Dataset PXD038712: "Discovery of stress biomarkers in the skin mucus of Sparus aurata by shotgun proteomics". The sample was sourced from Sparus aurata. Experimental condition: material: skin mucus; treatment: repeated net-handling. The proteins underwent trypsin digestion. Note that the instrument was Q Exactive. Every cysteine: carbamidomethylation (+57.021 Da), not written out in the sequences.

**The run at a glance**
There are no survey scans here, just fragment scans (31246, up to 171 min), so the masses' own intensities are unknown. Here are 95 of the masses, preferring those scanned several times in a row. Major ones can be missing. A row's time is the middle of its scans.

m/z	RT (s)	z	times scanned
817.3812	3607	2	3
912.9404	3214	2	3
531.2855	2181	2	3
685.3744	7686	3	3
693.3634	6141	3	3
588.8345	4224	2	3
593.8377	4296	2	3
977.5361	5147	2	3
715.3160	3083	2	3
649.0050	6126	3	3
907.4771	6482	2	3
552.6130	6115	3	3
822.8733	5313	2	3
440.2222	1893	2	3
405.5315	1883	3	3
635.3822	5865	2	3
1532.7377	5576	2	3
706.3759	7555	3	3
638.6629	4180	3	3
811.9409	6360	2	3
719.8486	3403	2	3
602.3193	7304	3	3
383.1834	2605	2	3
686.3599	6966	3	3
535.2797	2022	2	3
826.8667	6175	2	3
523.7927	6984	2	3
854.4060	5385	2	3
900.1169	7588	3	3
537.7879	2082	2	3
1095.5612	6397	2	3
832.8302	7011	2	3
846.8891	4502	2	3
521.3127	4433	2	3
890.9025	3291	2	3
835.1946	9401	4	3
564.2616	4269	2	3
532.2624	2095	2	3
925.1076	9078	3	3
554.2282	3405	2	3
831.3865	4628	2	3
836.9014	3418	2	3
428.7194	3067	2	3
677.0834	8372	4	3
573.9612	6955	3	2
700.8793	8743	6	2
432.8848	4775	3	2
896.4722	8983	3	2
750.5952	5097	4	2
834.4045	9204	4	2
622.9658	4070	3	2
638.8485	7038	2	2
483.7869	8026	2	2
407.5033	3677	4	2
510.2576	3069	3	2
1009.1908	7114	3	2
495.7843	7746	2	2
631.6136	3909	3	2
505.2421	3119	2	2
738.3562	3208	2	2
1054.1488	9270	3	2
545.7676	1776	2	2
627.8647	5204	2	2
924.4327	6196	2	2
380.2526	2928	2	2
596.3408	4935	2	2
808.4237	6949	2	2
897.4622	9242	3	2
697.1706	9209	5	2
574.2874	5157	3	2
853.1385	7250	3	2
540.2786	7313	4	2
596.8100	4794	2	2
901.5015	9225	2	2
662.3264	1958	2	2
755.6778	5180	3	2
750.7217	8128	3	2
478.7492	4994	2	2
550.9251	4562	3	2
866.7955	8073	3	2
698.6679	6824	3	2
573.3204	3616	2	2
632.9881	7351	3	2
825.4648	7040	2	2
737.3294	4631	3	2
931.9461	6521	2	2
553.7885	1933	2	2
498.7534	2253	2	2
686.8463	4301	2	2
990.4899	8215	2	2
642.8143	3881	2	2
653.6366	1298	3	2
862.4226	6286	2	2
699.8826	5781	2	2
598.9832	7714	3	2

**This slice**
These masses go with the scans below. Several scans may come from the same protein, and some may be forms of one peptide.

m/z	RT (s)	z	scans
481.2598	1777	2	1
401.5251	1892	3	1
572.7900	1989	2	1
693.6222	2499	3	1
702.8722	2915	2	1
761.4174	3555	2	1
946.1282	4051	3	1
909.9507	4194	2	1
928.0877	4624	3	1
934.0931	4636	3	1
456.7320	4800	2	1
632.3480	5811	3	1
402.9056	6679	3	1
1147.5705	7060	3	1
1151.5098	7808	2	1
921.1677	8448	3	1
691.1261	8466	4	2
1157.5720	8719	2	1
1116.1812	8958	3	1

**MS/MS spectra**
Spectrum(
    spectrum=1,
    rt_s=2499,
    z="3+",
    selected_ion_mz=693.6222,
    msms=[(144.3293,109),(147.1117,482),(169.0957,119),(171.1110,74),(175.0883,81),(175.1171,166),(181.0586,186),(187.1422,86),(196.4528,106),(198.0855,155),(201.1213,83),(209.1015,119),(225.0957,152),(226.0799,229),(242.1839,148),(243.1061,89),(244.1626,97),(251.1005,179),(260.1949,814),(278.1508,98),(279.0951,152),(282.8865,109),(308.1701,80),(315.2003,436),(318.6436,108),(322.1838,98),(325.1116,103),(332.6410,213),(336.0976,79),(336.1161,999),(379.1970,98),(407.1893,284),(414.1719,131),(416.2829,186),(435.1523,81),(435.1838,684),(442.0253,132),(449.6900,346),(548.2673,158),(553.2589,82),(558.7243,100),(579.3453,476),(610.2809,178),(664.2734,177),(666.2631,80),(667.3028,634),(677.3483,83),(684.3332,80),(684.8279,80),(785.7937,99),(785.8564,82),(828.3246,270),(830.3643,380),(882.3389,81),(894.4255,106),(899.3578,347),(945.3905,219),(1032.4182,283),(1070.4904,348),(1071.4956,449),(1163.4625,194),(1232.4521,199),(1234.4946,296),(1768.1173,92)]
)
Top candidate: QNGSASHYAMSDYGGSSTMK (0.99)
Assignments: 147.1117 y1 | 225.0957 b2-H2O | 226.0799 b2-NH3 | 243.1061 b2 | 278.1508 y2 | 332.6410 b7-H2O²⁺ | 336.1161 int(DYG) | 379.1970 y3 | 414.1719 b8-H2O²⁺ | 449.6900 b9-H2O²⁺ | 553.2589 y5 | 558.7243 b11-H2O²⁺ | 610.2809 y6 | 664.2734 b7-H2O | 667.3028 y7 | 828.3246 b8-NH3 | 830.3643 y8 | 899.3578 b9-NH3 | 945.3905 y9 | 1032.4182 y10 | 1163.4625 y11 | 1232.4521 b12-NH3 | 1234.4946 y12

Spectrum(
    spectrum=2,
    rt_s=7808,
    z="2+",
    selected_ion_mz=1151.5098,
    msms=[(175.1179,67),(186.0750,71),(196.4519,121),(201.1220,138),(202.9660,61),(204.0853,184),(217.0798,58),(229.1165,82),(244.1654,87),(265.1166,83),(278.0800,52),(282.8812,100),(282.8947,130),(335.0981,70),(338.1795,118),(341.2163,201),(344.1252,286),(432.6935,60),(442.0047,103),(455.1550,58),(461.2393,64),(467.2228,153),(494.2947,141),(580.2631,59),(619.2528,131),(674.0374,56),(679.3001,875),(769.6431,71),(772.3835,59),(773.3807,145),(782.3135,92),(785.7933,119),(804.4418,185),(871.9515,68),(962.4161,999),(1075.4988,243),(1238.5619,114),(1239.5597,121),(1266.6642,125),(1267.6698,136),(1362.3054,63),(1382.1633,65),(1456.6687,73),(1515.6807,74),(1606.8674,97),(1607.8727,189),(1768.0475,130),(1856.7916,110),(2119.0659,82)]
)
Top candidate: EVSEPMDFQYLPADPDEYR as its M+1 isotope (0.99)
Assignments: 175.1179 y1 | 201.1220 a2 | 217.0798 int(SE) | 229.1165 b2 | 338.1795 y2 | 344.1252 int(PMD) | 467.2228 y3 | 619.2528 int(PMDFQ) | 679.3001 y5 | 782.3135 int(PMDFQY) | 962.4161 y8 | 1075.4988 y9 | 1238.5619 y10 | 1239.5597 y10 iso1 | 1856.7916 y15

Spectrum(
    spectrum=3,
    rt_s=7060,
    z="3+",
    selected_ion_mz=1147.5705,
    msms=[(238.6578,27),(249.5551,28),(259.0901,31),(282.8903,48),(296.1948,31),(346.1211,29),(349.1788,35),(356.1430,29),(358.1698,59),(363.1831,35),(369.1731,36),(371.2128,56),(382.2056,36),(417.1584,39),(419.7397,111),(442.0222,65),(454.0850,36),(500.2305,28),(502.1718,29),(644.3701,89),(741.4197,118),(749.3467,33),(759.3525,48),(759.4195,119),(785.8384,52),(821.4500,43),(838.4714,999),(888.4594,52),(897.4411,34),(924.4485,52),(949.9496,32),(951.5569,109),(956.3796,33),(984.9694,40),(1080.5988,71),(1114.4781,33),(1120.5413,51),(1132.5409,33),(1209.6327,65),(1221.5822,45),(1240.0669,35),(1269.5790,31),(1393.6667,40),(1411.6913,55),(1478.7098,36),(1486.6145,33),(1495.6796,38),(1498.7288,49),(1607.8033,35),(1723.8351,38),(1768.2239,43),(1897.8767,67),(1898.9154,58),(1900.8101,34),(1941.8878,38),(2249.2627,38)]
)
Top candidate: none found

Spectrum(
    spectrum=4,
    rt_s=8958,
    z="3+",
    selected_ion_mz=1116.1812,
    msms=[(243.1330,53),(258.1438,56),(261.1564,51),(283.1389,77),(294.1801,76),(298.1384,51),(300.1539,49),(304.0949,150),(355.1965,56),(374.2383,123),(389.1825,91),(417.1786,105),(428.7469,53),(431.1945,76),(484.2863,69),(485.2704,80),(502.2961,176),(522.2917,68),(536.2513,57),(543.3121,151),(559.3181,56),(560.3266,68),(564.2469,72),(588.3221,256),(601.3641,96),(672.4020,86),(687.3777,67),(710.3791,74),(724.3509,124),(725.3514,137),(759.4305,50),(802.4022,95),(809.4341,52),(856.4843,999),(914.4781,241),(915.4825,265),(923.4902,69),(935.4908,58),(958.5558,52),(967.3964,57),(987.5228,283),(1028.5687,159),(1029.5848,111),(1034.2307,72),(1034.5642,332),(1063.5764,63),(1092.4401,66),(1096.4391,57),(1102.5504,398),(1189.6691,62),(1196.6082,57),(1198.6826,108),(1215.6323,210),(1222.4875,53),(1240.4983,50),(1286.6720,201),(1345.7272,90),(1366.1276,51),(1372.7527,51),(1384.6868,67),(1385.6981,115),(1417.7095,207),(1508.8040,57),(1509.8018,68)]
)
Top candidate: GMDIFSGQMEGSM[+15.9949]GNLSGIMALDMPSAVQNLK as its M+1 isotope (0.90); alternatively GMDIFSGQMEGSMGNLSGIM[+15.9949]ALDMPSAVQNLK as its M+1 isotope (0.05)
Assignments for the first candidate: 258.1438 int(LSG) | 261.1564 int(IF) | 300.1539 int(ALD) | 304.0949 b3 | 355.1965 int(PSAV) | 374.2383 y3 | 389.1825 a4 | 417.1786 b4 | 428.7469 y8²⁺ | 431.1945 int(MALD) | 484.2863 y4-H2O | 485.2704 y4-NH3 | 502.2961 y4 | 536.2513 a5 | 564.2469 b5 | 601.3641 y5 | 672.4020 y6 | 759.4305 y7 | 856.4843 y8 | 967.3964 b9 | 987.5228 y9 | 1096.4391 b10 | 1102.5504 y10 | 1215.6323 y11 | 1222.4875 b12-H2O | 1240.4983 b12 | 1286.6720 y12 | 1417.7095 y13

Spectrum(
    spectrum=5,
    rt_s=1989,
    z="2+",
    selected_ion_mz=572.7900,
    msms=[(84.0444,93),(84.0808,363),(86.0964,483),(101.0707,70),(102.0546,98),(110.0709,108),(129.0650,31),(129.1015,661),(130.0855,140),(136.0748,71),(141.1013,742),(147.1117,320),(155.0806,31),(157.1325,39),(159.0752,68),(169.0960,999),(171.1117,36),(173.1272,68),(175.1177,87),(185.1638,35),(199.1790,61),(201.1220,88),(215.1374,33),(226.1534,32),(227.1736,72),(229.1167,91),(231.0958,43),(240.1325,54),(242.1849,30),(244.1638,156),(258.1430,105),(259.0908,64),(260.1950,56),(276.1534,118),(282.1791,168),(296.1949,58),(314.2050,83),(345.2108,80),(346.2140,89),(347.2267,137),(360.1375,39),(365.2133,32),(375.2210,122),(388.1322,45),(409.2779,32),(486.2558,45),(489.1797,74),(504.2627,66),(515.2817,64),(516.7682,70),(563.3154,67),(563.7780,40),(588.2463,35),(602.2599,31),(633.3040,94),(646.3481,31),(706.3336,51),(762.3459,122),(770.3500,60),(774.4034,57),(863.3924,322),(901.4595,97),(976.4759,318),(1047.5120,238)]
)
Top candidate: PALTEEEVEK (0.99)
Assignments: 84.0444 imm(E-H2O) | 84.0808 imm(K-NH3) | 86.0964 imm(L/I) | 102.0546 imm(E) | 129.1015 y1-H2O | 130.0855 y1-NH3 | 141.1013 a2 | 147.1117 y1 | 169.0960 b2 | 201.1220 int(EV-CO) | 215.1374 int(LT) | 229.1167 int(EV) | 231.0958 int(TE) | 258.1430 y2-H2O | 259.0908 int(EE) | 276.1534 y2 | 282.1791 b3 | 360.1375 int(TEE) | 365.2133 b4-H2O | 375.2210 y3 | 388.1322 int(EEE) | 486.2558 y4-H2O | 489.1797 int(TEEE) | 504.2627 y4 | 563.7780 prec-H2O²⁺ | 633.3040 y5 | 762.3459 y6 | 770.3500 b7 | 863.3924 y7 | 976.4759 y8 | 1047.5120 y9

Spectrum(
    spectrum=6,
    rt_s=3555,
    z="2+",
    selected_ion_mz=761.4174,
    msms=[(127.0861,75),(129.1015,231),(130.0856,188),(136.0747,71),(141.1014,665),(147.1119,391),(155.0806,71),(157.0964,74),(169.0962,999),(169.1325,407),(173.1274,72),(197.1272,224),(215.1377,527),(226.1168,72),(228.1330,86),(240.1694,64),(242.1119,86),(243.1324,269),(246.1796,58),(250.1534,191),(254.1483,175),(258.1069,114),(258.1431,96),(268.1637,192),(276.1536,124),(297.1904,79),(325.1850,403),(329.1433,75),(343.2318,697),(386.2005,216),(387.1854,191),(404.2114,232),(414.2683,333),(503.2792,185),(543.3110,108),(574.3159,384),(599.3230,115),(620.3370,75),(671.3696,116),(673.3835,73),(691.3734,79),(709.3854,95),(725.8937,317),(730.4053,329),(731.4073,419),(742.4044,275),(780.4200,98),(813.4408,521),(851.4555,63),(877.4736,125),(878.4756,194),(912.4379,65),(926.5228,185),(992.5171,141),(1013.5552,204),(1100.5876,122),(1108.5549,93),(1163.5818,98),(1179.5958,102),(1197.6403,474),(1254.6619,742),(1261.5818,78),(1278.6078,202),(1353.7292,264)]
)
Top candidate: APVGPSSIAAQEAPVK (0.99)
Assignments: 127.0861 int(GP-CO) | 129.1015 y1-H2O | 130.0856 y1-NH3 | 141.1014 a2 | 147.1119 y1 | 155.0806 int(GP) | 157.0964 int(VG) | 169.0962 b2 | 169.1325 int(PV-CO) | 197.1272 int(PV) | 240.1694 a3 | 242.1119 int(GPS) | 246.1796 y2 | 250.1534 b3-H2O | 254.1483 int(PVG) | 258.1069 int(QE) | 268.1637 b3 | 297.1904 a4 | 325.1850 b4 | 329.1433 int(AQE) | 343.2318 y3 | 414.2683 y4 | 543.3110 y5 | 599.3230 y12²⁺ | 671.3696 y6 | 691.3734 b8-H2O | 709.3854 b8 | 725.8937 y15²⁺ | 742.4044 y7 | 780.4200 b9 | 813.4408 y8 | 851.4555 b10 | 926.5228 y9 | 1013.5552 y10 | 1100.5876 y11 | 1108.5549 b12 | 1179.5958 b13 | 1197.6403 y12 | 1254.6619 y13 | 1353.7292 y14

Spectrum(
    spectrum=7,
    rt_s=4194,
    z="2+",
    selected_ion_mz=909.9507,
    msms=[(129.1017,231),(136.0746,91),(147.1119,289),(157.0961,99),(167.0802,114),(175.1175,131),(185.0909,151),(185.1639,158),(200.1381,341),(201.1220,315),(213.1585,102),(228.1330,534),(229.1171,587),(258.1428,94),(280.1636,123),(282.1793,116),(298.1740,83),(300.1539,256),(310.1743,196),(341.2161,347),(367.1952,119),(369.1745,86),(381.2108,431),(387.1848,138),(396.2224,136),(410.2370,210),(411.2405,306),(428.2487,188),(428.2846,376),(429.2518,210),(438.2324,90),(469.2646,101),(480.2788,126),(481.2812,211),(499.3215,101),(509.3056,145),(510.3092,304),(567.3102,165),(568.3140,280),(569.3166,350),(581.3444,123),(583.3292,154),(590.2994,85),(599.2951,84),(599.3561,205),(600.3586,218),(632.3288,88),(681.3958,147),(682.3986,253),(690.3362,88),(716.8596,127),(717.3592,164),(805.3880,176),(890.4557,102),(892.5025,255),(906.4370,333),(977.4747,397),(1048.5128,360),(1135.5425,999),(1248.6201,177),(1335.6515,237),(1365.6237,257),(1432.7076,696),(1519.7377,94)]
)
Top candidate: VEASPSISAATTNQTWR (0.99)
Assignments: 175.1175 y1 | 201.1220 a2 | 229.1171 b2 | 280.1636 int(PSI-H2O) | 298.1740 int(PSI) | 300.1539 b3 | 369.1745 b4-H2O | 387.1848 b4 | 590.2994 y4 | 716.8596 y13²⁺ | 717.3592 y13²⁺ iso1 | 805.3880 y6 | 906.4370 y7 | 977.4747 y8 | 1048.5128 y9 | 1135.5425 y10 | 1248.6201 y11 | 1335.6515 y12 | 1432.7076 y13 | 1519.7377 y14

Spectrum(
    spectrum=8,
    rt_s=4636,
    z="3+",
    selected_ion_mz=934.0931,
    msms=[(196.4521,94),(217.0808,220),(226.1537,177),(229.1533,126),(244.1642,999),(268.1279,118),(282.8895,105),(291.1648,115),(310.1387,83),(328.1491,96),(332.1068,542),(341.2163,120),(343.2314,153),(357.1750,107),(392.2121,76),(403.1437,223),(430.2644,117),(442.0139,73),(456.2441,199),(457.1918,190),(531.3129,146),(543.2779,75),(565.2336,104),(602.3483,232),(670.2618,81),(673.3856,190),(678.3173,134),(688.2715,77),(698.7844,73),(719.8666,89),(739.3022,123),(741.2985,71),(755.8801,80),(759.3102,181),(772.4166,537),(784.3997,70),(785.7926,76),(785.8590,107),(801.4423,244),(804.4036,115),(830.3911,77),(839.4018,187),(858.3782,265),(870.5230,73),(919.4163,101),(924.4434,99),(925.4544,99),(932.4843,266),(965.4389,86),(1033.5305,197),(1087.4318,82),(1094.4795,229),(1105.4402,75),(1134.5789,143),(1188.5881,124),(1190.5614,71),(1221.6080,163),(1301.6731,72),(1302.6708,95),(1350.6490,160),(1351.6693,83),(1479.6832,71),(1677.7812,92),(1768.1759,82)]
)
Top candidate: SEDAPSTAVSCP[+15.9949]TEESTTMQAATSVPK as its M+2 isotope (0.90)
Assignments: 217.0808 b2 | 226.1537 y2-H2O | 244.1642 y2 | 332.1068 b3 | 343.2314 y3 | 357.1750 int(APST) | 403.1437 b4 | 430.2644 y4 | 456.2441 int(PSTAV) | 531.3129 y5 | 543.2779 int(PSTAVS) | 602.3483 y6 | 670.2618 b7-H2O | 673.3856 y7 | 688.2715 b7 | 741.2985 b8-H2O | 759.3102 b8 | 801.4423 y8 | 858.3782 b9 | 932.4843 y9 | 1033.5305 y10 | 1087.4318 b11-H2O | 1105.4402 b11 | 1134.5789 y11 | 1221.6080 y12 | 1350.6490 y13 | 1479.6832 y14

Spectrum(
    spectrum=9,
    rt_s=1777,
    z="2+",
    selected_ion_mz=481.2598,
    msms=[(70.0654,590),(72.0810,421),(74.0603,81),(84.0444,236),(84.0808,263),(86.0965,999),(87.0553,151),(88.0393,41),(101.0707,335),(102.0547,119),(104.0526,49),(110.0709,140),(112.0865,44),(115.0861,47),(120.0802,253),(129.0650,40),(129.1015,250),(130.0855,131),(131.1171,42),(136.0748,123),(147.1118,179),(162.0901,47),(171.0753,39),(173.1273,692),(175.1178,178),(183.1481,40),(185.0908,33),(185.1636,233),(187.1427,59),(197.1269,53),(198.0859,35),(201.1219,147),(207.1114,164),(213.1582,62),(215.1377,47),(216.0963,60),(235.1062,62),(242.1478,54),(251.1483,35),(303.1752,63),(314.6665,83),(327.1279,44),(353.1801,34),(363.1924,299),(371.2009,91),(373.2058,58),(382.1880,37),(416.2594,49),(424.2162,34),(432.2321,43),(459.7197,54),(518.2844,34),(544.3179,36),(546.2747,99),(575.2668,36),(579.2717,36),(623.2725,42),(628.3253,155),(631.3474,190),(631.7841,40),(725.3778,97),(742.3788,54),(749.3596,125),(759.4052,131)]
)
Top candidate: VLSGEELSK (0.65); alternatively other (0.35)
Assignments: 72.0810 imm(V) | 84.0444 imm(E-H2O) | 84.0808 imm(K-NH3) | 86.0965 imm(L/I) | 102.0547 imm(E) | 129.1015 y1-H2O | 130.0855 y1-NH3 | 147.1118 y1 | 185.1636 a2 | 213.1582 b2 | 749.3596 y7

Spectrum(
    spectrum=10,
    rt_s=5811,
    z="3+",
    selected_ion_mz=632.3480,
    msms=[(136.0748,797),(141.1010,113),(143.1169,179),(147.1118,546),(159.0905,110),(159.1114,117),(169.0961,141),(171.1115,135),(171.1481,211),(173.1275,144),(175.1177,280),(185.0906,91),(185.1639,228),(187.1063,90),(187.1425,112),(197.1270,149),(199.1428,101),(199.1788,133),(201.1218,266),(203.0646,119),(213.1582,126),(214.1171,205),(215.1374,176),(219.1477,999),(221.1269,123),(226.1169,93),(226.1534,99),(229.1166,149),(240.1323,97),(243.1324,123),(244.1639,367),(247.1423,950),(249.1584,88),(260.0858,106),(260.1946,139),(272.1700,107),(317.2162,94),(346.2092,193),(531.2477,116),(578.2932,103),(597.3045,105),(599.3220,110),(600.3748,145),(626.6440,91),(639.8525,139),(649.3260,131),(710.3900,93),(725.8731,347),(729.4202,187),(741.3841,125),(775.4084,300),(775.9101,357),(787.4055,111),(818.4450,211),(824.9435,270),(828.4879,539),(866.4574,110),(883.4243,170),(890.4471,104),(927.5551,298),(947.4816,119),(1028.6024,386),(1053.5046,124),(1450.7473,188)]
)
Top candidate: VFVVGDSYTVVERPSLK (0.99)
Assignments: 136.0748 imm(Y) | 147.1118 y1 | 171.1481 int(VV-CO) | 173.1275 int(TV-CO) | 185.0906 int(PS) | 199.1428 int(VV) | 201.1218 int(TV) | 203.0646 int(DS) | 219.1477 a2 | 229.1166 int(VE) | 247.1423 b2 | 260.0858 int(GDS) | 260.1946 y2 | 346.2092 b3 | 599.3220 y16³⁺ | 600.3748 y5 | 639.8525 y11²⁺ | 725.8731 y13²⁺ | 729.4202 y6 | 775.4084 y14²⁺ | 775.9101 y14²⁺ iso1 | 824.9435 y15²⁺ | 828.4879 y7 | 927.5551 y8 | 1028.6024 y9 | 1450.7473 y13

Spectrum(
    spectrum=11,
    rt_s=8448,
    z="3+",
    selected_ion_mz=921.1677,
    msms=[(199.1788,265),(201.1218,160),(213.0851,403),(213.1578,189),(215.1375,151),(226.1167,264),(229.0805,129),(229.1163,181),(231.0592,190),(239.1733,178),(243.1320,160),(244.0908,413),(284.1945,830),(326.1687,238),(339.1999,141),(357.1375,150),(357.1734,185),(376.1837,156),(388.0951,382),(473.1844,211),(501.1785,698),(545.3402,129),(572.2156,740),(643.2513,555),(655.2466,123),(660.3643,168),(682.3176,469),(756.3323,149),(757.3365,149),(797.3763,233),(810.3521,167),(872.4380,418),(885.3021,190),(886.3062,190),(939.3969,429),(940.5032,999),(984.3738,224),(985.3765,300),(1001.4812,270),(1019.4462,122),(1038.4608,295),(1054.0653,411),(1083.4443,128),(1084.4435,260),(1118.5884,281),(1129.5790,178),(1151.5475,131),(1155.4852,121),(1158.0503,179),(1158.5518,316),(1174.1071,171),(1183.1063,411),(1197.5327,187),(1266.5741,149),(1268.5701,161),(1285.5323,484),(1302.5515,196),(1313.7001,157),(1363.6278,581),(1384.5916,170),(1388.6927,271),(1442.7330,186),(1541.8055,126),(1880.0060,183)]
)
Top candidate: VALIEEGGIPQLVEALKEPDDELRK (0.99)
Assignments: 244.0908 int(EGG) | 284.1945 b3 | 339.1999 int(IPQ) | 357.1734 int(EGGI) | 473.1844 int(DDEL) | 545.3402 y4 | 660.3643 y5 | 872.4380 y7 | 940.5032 y16²⁺ | 1001.4812 y8 | 1054.0653 y19²⁺ | 1118.5884 y20²⁺ | 1129.5790 y9 | 1174.1071 y21-H2O²⁺ | 1183.1063 y21²⁺ | 1313.7001 y11 | 1442.7330 y12 | 1541.8055 y13 | 1880.0060 y16

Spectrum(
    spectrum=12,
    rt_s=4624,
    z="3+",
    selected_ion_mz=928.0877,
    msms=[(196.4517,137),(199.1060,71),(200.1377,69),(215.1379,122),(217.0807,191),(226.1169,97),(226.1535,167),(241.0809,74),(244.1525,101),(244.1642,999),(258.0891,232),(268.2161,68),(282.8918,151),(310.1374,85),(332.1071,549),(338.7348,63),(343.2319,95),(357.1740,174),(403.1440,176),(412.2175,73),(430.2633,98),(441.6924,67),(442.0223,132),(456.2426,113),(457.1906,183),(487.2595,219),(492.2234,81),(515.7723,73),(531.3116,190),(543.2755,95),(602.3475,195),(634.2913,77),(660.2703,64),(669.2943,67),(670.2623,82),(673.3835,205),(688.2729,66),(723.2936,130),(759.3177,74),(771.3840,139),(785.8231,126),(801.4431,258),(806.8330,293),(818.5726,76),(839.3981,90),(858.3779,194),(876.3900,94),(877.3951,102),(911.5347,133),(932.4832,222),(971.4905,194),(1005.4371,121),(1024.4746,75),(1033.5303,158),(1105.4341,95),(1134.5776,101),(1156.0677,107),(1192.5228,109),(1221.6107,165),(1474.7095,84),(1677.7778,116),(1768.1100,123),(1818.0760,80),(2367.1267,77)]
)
Top candidate: SEDAPSTAVSCPTEESTTMQAATSVPK (0.99)
Assignments: 199.1060 int(PT) | 217.0807 b2 | 226.1535 y2-H2O | 244.1642 y2 | 258.0891 int(CP) | 332.1071 b3 | 343.2319 y3 | 357.1740 int(APST) | 403.1440 b4 | 430.2633 y4 | 456.2426 int(PSTAV) | 457.1906 int(PTEE) | 531.3116 y5 | 543.2755 int(PSTAVS) | 602.3475 y6 | 670.2623 b7-H2O | 673.3835 y7 | 688.2729 b7 | 759.3177 b8 | 801.4431 y8 | 839.3981 y16²⁺ | 858.3779 b9 | 932.4832 y9 | 1033.5303 y10 | 1105.4341 b11 | 1134.5776 y11 | 1221.6107 y12 | 1677.7778 y16

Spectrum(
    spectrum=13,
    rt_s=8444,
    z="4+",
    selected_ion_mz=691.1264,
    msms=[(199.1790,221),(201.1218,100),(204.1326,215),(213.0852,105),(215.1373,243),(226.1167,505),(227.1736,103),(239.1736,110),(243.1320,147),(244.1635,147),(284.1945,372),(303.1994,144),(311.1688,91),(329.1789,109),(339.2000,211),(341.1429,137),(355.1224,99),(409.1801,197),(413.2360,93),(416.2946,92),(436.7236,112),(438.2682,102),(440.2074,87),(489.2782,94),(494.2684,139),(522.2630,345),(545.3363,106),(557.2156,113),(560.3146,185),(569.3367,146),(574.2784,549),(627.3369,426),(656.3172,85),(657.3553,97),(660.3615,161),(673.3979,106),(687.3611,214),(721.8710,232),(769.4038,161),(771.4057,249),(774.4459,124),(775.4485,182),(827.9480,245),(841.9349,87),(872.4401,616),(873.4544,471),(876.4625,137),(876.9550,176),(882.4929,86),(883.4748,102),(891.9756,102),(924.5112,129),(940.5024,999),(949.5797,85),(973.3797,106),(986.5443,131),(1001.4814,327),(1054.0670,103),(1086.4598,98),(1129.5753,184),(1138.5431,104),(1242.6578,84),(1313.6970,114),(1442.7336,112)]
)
The same neutral mass as scan 11, at another charge and at about the same time. Shared peaks include scan 11's y5, y7, y8, y9, y11, y12, y16²⁺ and y19²⁺.
Top candidate: VALIEEGGIPQLVEALKEPDDELRK (0.90)
Assignments: 199.1790 int(LI-CO) | 213.0852 int(PD) | 215.1373 int(IE-CO) | 226.1167 int(PQ) | 227.1736 int(LI) | 243.1320 int(IE) | 284.1945 b3 | 339.2000 int(IPQ) | 413.2360 int(LVEA) | 416.2946 y3 | 436.7236 y7²⁺ | 438.2682 int(PQLV) | 545.3363 y4 | 627.3369 y16³⁺ | 657.3553 y11²⁺ | 660.3615 y5 | 721.8710 y12²⁺ | 769.4038 b8 | 771.4057 y13²⁺ | 827.9480 y14²⁺ | 872.4401 y7 | 882.4929 b9 | 891.9756 y15²⁺ | 940.5024 y16²⁺ | 1001.4814 y8 | 1054.0670 y19²⁺ | 1129.5753 y9 | 1242.6578 y10 | 1313.6970 y11 | 1442.7336 y12

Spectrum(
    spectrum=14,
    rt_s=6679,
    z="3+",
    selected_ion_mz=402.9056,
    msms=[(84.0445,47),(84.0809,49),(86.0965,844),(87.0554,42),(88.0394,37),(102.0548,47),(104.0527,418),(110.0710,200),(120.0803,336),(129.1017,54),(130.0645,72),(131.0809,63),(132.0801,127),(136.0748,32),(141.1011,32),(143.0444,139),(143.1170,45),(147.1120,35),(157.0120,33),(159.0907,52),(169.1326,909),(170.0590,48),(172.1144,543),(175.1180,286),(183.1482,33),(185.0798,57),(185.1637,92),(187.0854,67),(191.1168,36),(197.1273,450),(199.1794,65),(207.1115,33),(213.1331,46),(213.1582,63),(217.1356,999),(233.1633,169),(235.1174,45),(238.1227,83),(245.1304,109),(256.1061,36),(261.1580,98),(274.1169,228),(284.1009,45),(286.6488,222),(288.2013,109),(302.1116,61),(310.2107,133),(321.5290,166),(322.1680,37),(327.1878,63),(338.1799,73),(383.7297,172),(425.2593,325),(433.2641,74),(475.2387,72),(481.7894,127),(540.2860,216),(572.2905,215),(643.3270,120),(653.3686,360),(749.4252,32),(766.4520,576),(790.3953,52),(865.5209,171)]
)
Top candidate: MLPVLLDHLR (0.99)
Assignments: 86.0965 imm(L/I) | 88.0394 imm(D) | 104.0527 imm(M) | 110.0710 imm(H) | 169.1326 int(PV-CO) | 175.1180 y1 | 185.1637 int(VL-CO) | 197.1273 int(PV) | 213.1331 y3²⁺ | 213.1582 int(VL) | 217.1356 a2 | 245.1304 b2 | 288.2013 y2 | 310.2107 int(LPV) | 321.5290 y8³⁺ | 327.1878 y5²⁺ | 383.7297 y6²⁺ | 425.2593 y3 | 433.2641 y7²⁺ | 481.7894 y8²⁺ | 540.2860 y4 | 653.3686 y5 | 749.4252 y6-NH3 | 766.4520 y6 | 865.5209 y7
Probable second peptide in the scan: DWLFAPHYR, charge 3, m/z 402.20; its peaks: 302.1116 b2 | 338.1799 y2 | 475.2387 y3 | 572.2905 y4 | 643.3270 y5 | 790.3953 y6

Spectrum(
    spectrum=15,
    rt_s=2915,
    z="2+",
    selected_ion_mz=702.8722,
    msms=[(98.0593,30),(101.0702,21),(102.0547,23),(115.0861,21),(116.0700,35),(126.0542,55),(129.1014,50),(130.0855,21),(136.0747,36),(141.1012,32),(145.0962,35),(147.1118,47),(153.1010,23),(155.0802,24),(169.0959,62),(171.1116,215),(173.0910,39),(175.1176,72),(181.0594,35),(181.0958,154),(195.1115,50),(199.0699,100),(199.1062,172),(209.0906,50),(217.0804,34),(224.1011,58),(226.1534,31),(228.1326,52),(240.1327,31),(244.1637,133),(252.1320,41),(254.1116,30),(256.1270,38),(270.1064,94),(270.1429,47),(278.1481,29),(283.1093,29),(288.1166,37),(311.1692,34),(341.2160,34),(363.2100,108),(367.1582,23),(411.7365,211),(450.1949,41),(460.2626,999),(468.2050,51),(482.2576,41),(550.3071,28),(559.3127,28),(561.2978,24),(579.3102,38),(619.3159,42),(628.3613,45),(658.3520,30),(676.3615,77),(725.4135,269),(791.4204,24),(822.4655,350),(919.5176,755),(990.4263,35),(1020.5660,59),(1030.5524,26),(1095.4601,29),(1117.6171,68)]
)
Top candidate: ESAPTPPPPSSLPK (0.99)
Assignments: 102.0547 a1 | 129.1014 y1-H2O | 130.0855 y1-NH3 | 141.1012 int(AP-CO) | 147.1118 y1 | 169.0959 int(AP) | 171.1116 int(PT-CO) | 181.0958 int(PT-H2O) | 195.1115 int(PP) | 199.0699 b2-H2O | 199.1062 int(PT) | 217.0804 b2 | 226.1534 y2-H2O | 244.1637 y2 | 252.1320 int(APT-H2O) | 256.1270 int(SAP) | 270.1064 b3-H2O | 270.1429 int(APT) | 288.1166 b3 | 363.2100 y7²⁺ | 367.1582 b4-H2O | 411.7365 y8²⁺ | 460.2626 y9²⁺ | 468.2050 b5-H2O | 482.2576 int(PPSSL) | 550.3071 y11-H2O²⁺ | 559.3127 y11²⁺ | 579.3102 int(PPPSSL) | 628.3613 y6 | 725.4135 y7 | 822.4655 y8 | 919.5176 y9 | 1020.5660 y10 | 1117.6171 y11

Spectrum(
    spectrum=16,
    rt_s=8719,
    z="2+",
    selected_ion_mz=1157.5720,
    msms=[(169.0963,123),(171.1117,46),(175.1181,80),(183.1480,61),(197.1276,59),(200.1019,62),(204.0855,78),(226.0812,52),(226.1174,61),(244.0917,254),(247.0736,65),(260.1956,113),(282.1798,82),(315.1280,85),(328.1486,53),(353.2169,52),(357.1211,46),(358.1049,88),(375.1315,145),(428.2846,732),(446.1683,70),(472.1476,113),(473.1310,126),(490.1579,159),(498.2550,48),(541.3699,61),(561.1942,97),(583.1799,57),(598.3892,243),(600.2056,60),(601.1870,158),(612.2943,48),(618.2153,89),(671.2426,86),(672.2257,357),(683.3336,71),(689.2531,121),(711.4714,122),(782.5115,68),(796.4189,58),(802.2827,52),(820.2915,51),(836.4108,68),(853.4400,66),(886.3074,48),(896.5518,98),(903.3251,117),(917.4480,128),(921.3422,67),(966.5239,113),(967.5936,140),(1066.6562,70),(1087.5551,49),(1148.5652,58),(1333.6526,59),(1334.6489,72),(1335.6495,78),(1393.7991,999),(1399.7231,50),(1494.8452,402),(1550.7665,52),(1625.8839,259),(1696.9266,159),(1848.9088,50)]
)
Top candidate: QDMDQAMTPTEVANALGLPALK (0.99)
Assignments: 169.0963 int(PA) | 171.1117 int(VA) | 200.1019 int(QA) | 226.0812 b2-H2O | 244.0917 b2 | 247.0736 int(DM) | 260.1956 y2 | 282.1798 int(LPA) | 315.1280 int(DQA) | 328.1486 int(PTE) | 357.1211 b3-H2O | 358.1049 b3-NH3 | 375.1315 b3 | 428.2846 y4 | 446.1683 int(MDQA) | 472.1476 b4-H2O | 473.1310 b4-NH3 | 490.1579 b4 | 498.2550 int(PTEVA) | 541.3699 y5 | 598.3892 y6 | 600.2056 b5-H2O | 601.1870 b5-NH3 | 612.2943 int(PTEVAN) | 618.2153 b5 | 671.2426 b6-H2O | 672.2257 b6-NH3 | 689.2531 b6 | 711.4714 y7 | 782.5115 y8 | 802.2827 b7-H2O | 820.2915 b7 | 896.5518 y9 | 903.3251 b8-H2O | 921.3422 b8 | 967.5936 y10 | 1066.6562 y11 | 1148.5652 prec-H2O²⁺ | 1393.7991 y14 | 1494.8452 y15 | 1625.8839 y16 | 1696.9266 y17

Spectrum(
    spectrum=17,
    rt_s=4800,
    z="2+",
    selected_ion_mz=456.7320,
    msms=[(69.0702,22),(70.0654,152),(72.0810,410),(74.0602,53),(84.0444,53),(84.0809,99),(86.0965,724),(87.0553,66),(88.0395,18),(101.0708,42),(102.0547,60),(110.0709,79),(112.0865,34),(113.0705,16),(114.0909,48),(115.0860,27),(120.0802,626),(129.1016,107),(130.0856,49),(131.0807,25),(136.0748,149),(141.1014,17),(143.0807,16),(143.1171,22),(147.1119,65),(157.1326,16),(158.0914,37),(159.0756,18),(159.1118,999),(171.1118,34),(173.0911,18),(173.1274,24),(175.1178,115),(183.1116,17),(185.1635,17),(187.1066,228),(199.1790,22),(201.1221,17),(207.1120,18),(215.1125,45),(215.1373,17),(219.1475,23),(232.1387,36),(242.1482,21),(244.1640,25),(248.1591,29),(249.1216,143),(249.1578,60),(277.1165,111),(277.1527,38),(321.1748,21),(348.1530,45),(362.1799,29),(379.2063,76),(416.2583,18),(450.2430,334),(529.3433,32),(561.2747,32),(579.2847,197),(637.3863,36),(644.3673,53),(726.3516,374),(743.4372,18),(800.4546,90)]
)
Top candidate: SVFEAFGR (0.99)
Assignments: 72.0810 imm(V) | 84.0444 imm(E-H2O) | 102.0547 imm(E) | 112.0865 imm(R-NH3) | 120.0802 imm(F) | 158.0914 y1-NH3 | 159.1118 a2 | 175.1178 y1 | 187.1066 b2 | 215.1125 y2-NH3 | 232.1387 y2 | 249.1216 int(FE-CO) | 277.1165 int(FE) | 348.1530 int(FEA) | 362.1799 y3-NH3 | 379.2063 y3 | 450.2430 y4 | 561.2747 y5-H2O | 579.2847 y5 | 726.3516 y6
Probable second peptide in the scan: IGVDLLQR, charge 2, m/z 457.28; its peaks: 171.1118 b2 | 416.2583 y3 | 529.3433 y4 | 644.3673 y5 | 743.4372 y6 | 800.4546 y7

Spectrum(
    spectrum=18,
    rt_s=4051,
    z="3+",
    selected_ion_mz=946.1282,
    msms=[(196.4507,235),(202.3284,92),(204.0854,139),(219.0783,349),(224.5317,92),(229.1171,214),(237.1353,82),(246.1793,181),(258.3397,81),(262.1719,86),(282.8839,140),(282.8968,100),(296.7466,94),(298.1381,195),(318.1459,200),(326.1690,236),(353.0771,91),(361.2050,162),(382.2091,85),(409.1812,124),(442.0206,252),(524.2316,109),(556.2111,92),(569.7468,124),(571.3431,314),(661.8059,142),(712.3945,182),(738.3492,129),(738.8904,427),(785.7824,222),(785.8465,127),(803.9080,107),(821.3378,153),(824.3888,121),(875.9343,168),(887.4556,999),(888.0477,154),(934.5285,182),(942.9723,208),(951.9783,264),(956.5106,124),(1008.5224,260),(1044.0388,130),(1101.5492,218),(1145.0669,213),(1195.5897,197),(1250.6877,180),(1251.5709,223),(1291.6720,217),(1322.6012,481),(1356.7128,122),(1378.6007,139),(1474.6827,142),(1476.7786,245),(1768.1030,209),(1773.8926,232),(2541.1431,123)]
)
Top candidate: SMVETSDALEPAEPEPSRPTPPTAAQK (0.90)
Assignments: 219.0783 b2 | 229.1171 int(VE) | 298.1381 int(EPA) | 318.1459 b3 | 524.2316 int(PAEPE) | 712.3945 y7 | 738.8904 y14²⁺ | 821.3378 b8 | 887.4556 y17²⁺ | 942.9723 y18-H2O²⁺ | 951.9783 y18²⁺ | 1008.5224 y19²⁺ | 1044.0388 y20²⁺ | 1101.5492 y21²⁺ | 1145.0669 y22²⁺ | 1195.5897 y23²⁺ | 1250.6877 y12 | 1476.7786 y14 | 1773.8926 y17
Probable second peptide in the scan: AAHEAGHYTAEIAPIDVK, charge 2, m/z 946.98; its peaks: 246.1793 y2 | 361.2050 y3 | 409.1812 b4 | 571.3431 y5 | 1251.5709 b12 | 1322.6012 b13 | 1356.7128 y12

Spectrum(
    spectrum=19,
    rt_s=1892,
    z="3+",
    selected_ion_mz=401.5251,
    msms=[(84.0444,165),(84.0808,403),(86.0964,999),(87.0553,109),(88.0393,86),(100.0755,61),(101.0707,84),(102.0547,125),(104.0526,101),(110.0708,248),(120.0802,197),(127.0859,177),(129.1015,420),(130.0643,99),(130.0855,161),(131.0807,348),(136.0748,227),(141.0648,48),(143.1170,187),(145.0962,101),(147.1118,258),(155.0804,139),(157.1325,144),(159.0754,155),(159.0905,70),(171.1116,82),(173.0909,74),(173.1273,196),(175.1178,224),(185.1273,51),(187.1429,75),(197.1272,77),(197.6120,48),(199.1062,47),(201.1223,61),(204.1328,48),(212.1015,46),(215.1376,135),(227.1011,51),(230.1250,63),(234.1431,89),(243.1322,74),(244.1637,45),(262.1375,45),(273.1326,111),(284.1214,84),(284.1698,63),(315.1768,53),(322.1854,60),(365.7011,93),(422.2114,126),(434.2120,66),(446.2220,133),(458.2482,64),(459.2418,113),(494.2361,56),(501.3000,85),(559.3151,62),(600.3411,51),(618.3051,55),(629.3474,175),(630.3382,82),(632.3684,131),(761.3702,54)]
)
Top candidate: SAGPEMAQFHK (0.99)
Assignments: 84.0444 imm(E-H2O) | 84.0808 imm(K-NH3) | 101.0707 imm(Q) | 102.0547 imm(E) | 104.0526 imm(M) | 110.0708 imm(H) | 120.0802 imm(F) | 129.1015 y1-H2O | 130.0855 y1-NH3 | 131.0807 a2 | 141.0648 b2-H2O | 147.1118 y1 | 159.0754 b2 | 284.1214 int(GPE) | 284.1698 y2 | 494.2361 y8²⁺ | 761.3702 y6

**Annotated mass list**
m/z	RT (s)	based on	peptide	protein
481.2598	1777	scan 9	VLSGEELSK (uncertain)	EIF4G1, if the peptide is right
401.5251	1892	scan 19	SAGPEMAQFHK	PKP3
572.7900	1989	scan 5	PALTEEEVEK	EIF4G1
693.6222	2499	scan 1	QNGSASHYAMSDYGGSSTMK	PKP3
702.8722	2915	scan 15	ESAPTPPPPSSLPK	EIF4G1
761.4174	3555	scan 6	APVGPSSIAAQEAPVK	EIF4G1
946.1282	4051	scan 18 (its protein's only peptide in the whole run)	SMVETSDALEPAEPEPSRPTPPTAAQK	SECISBP2L (rests on one peptide)
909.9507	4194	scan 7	VEASPSISAATTNQTWR	rela
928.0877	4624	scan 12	SEDAPSTAVSCPTEESTTMQAATSVPK	EIF4G1
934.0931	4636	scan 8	SEDAPSTAVSCP[+15.9949]TEESTTMQAATSVPK as its M+2 isotope	EIF4G1
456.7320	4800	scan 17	SVFEAFGR	PUF60
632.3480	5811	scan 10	VFVVGDSYTVVERPSLK	ITPK1
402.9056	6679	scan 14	MLPVLLDHLR	PKP3
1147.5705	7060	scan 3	no label	-
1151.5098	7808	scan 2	EVSEPMDFQYLPADPDEYR as its M+1 isotope	rela
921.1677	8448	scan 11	VALIEEGGIPQLVEALKEPDDELRK	PKP3
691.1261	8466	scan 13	VALIEEGGIPQLVEALKEPDDELRK	PKP3
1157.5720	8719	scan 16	QDMDQAMTPTEVANALGLPALK	ARL1
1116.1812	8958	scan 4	GMDIFSGQMEGSM[+15.9949]GNLSGIMALDMPSAVQNLK as its M+1 isotope (site uncertain)	PKP3

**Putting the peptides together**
- Scans 1, 4, 11, 13, 14 and 19: 5 peptides of Plakophilin 3a (PKP3, A0A671U3G5). These scans cover residues 64-83, 121-131, 349-380, 448-472 and 705-714 of its 849 residues.
- Scans 2 and 7: 2 peptides of V-rel avian reticuloendotheliosis viral oncogene homolog A (rela, A0A671TMQ7). These scans cover residues 280-298 and 380-396 of its 630 residues.
- Scans 5, 6, 8, 12 and 15: 4 peptides of Eukaryotic translation initiation factor 4 gamma, 1a (EIF4G1, A0A671UT41). These scans cover residues 404-419, 624-650 and 1410-1433 of its 1791 residues. Scan 9 may belong here too.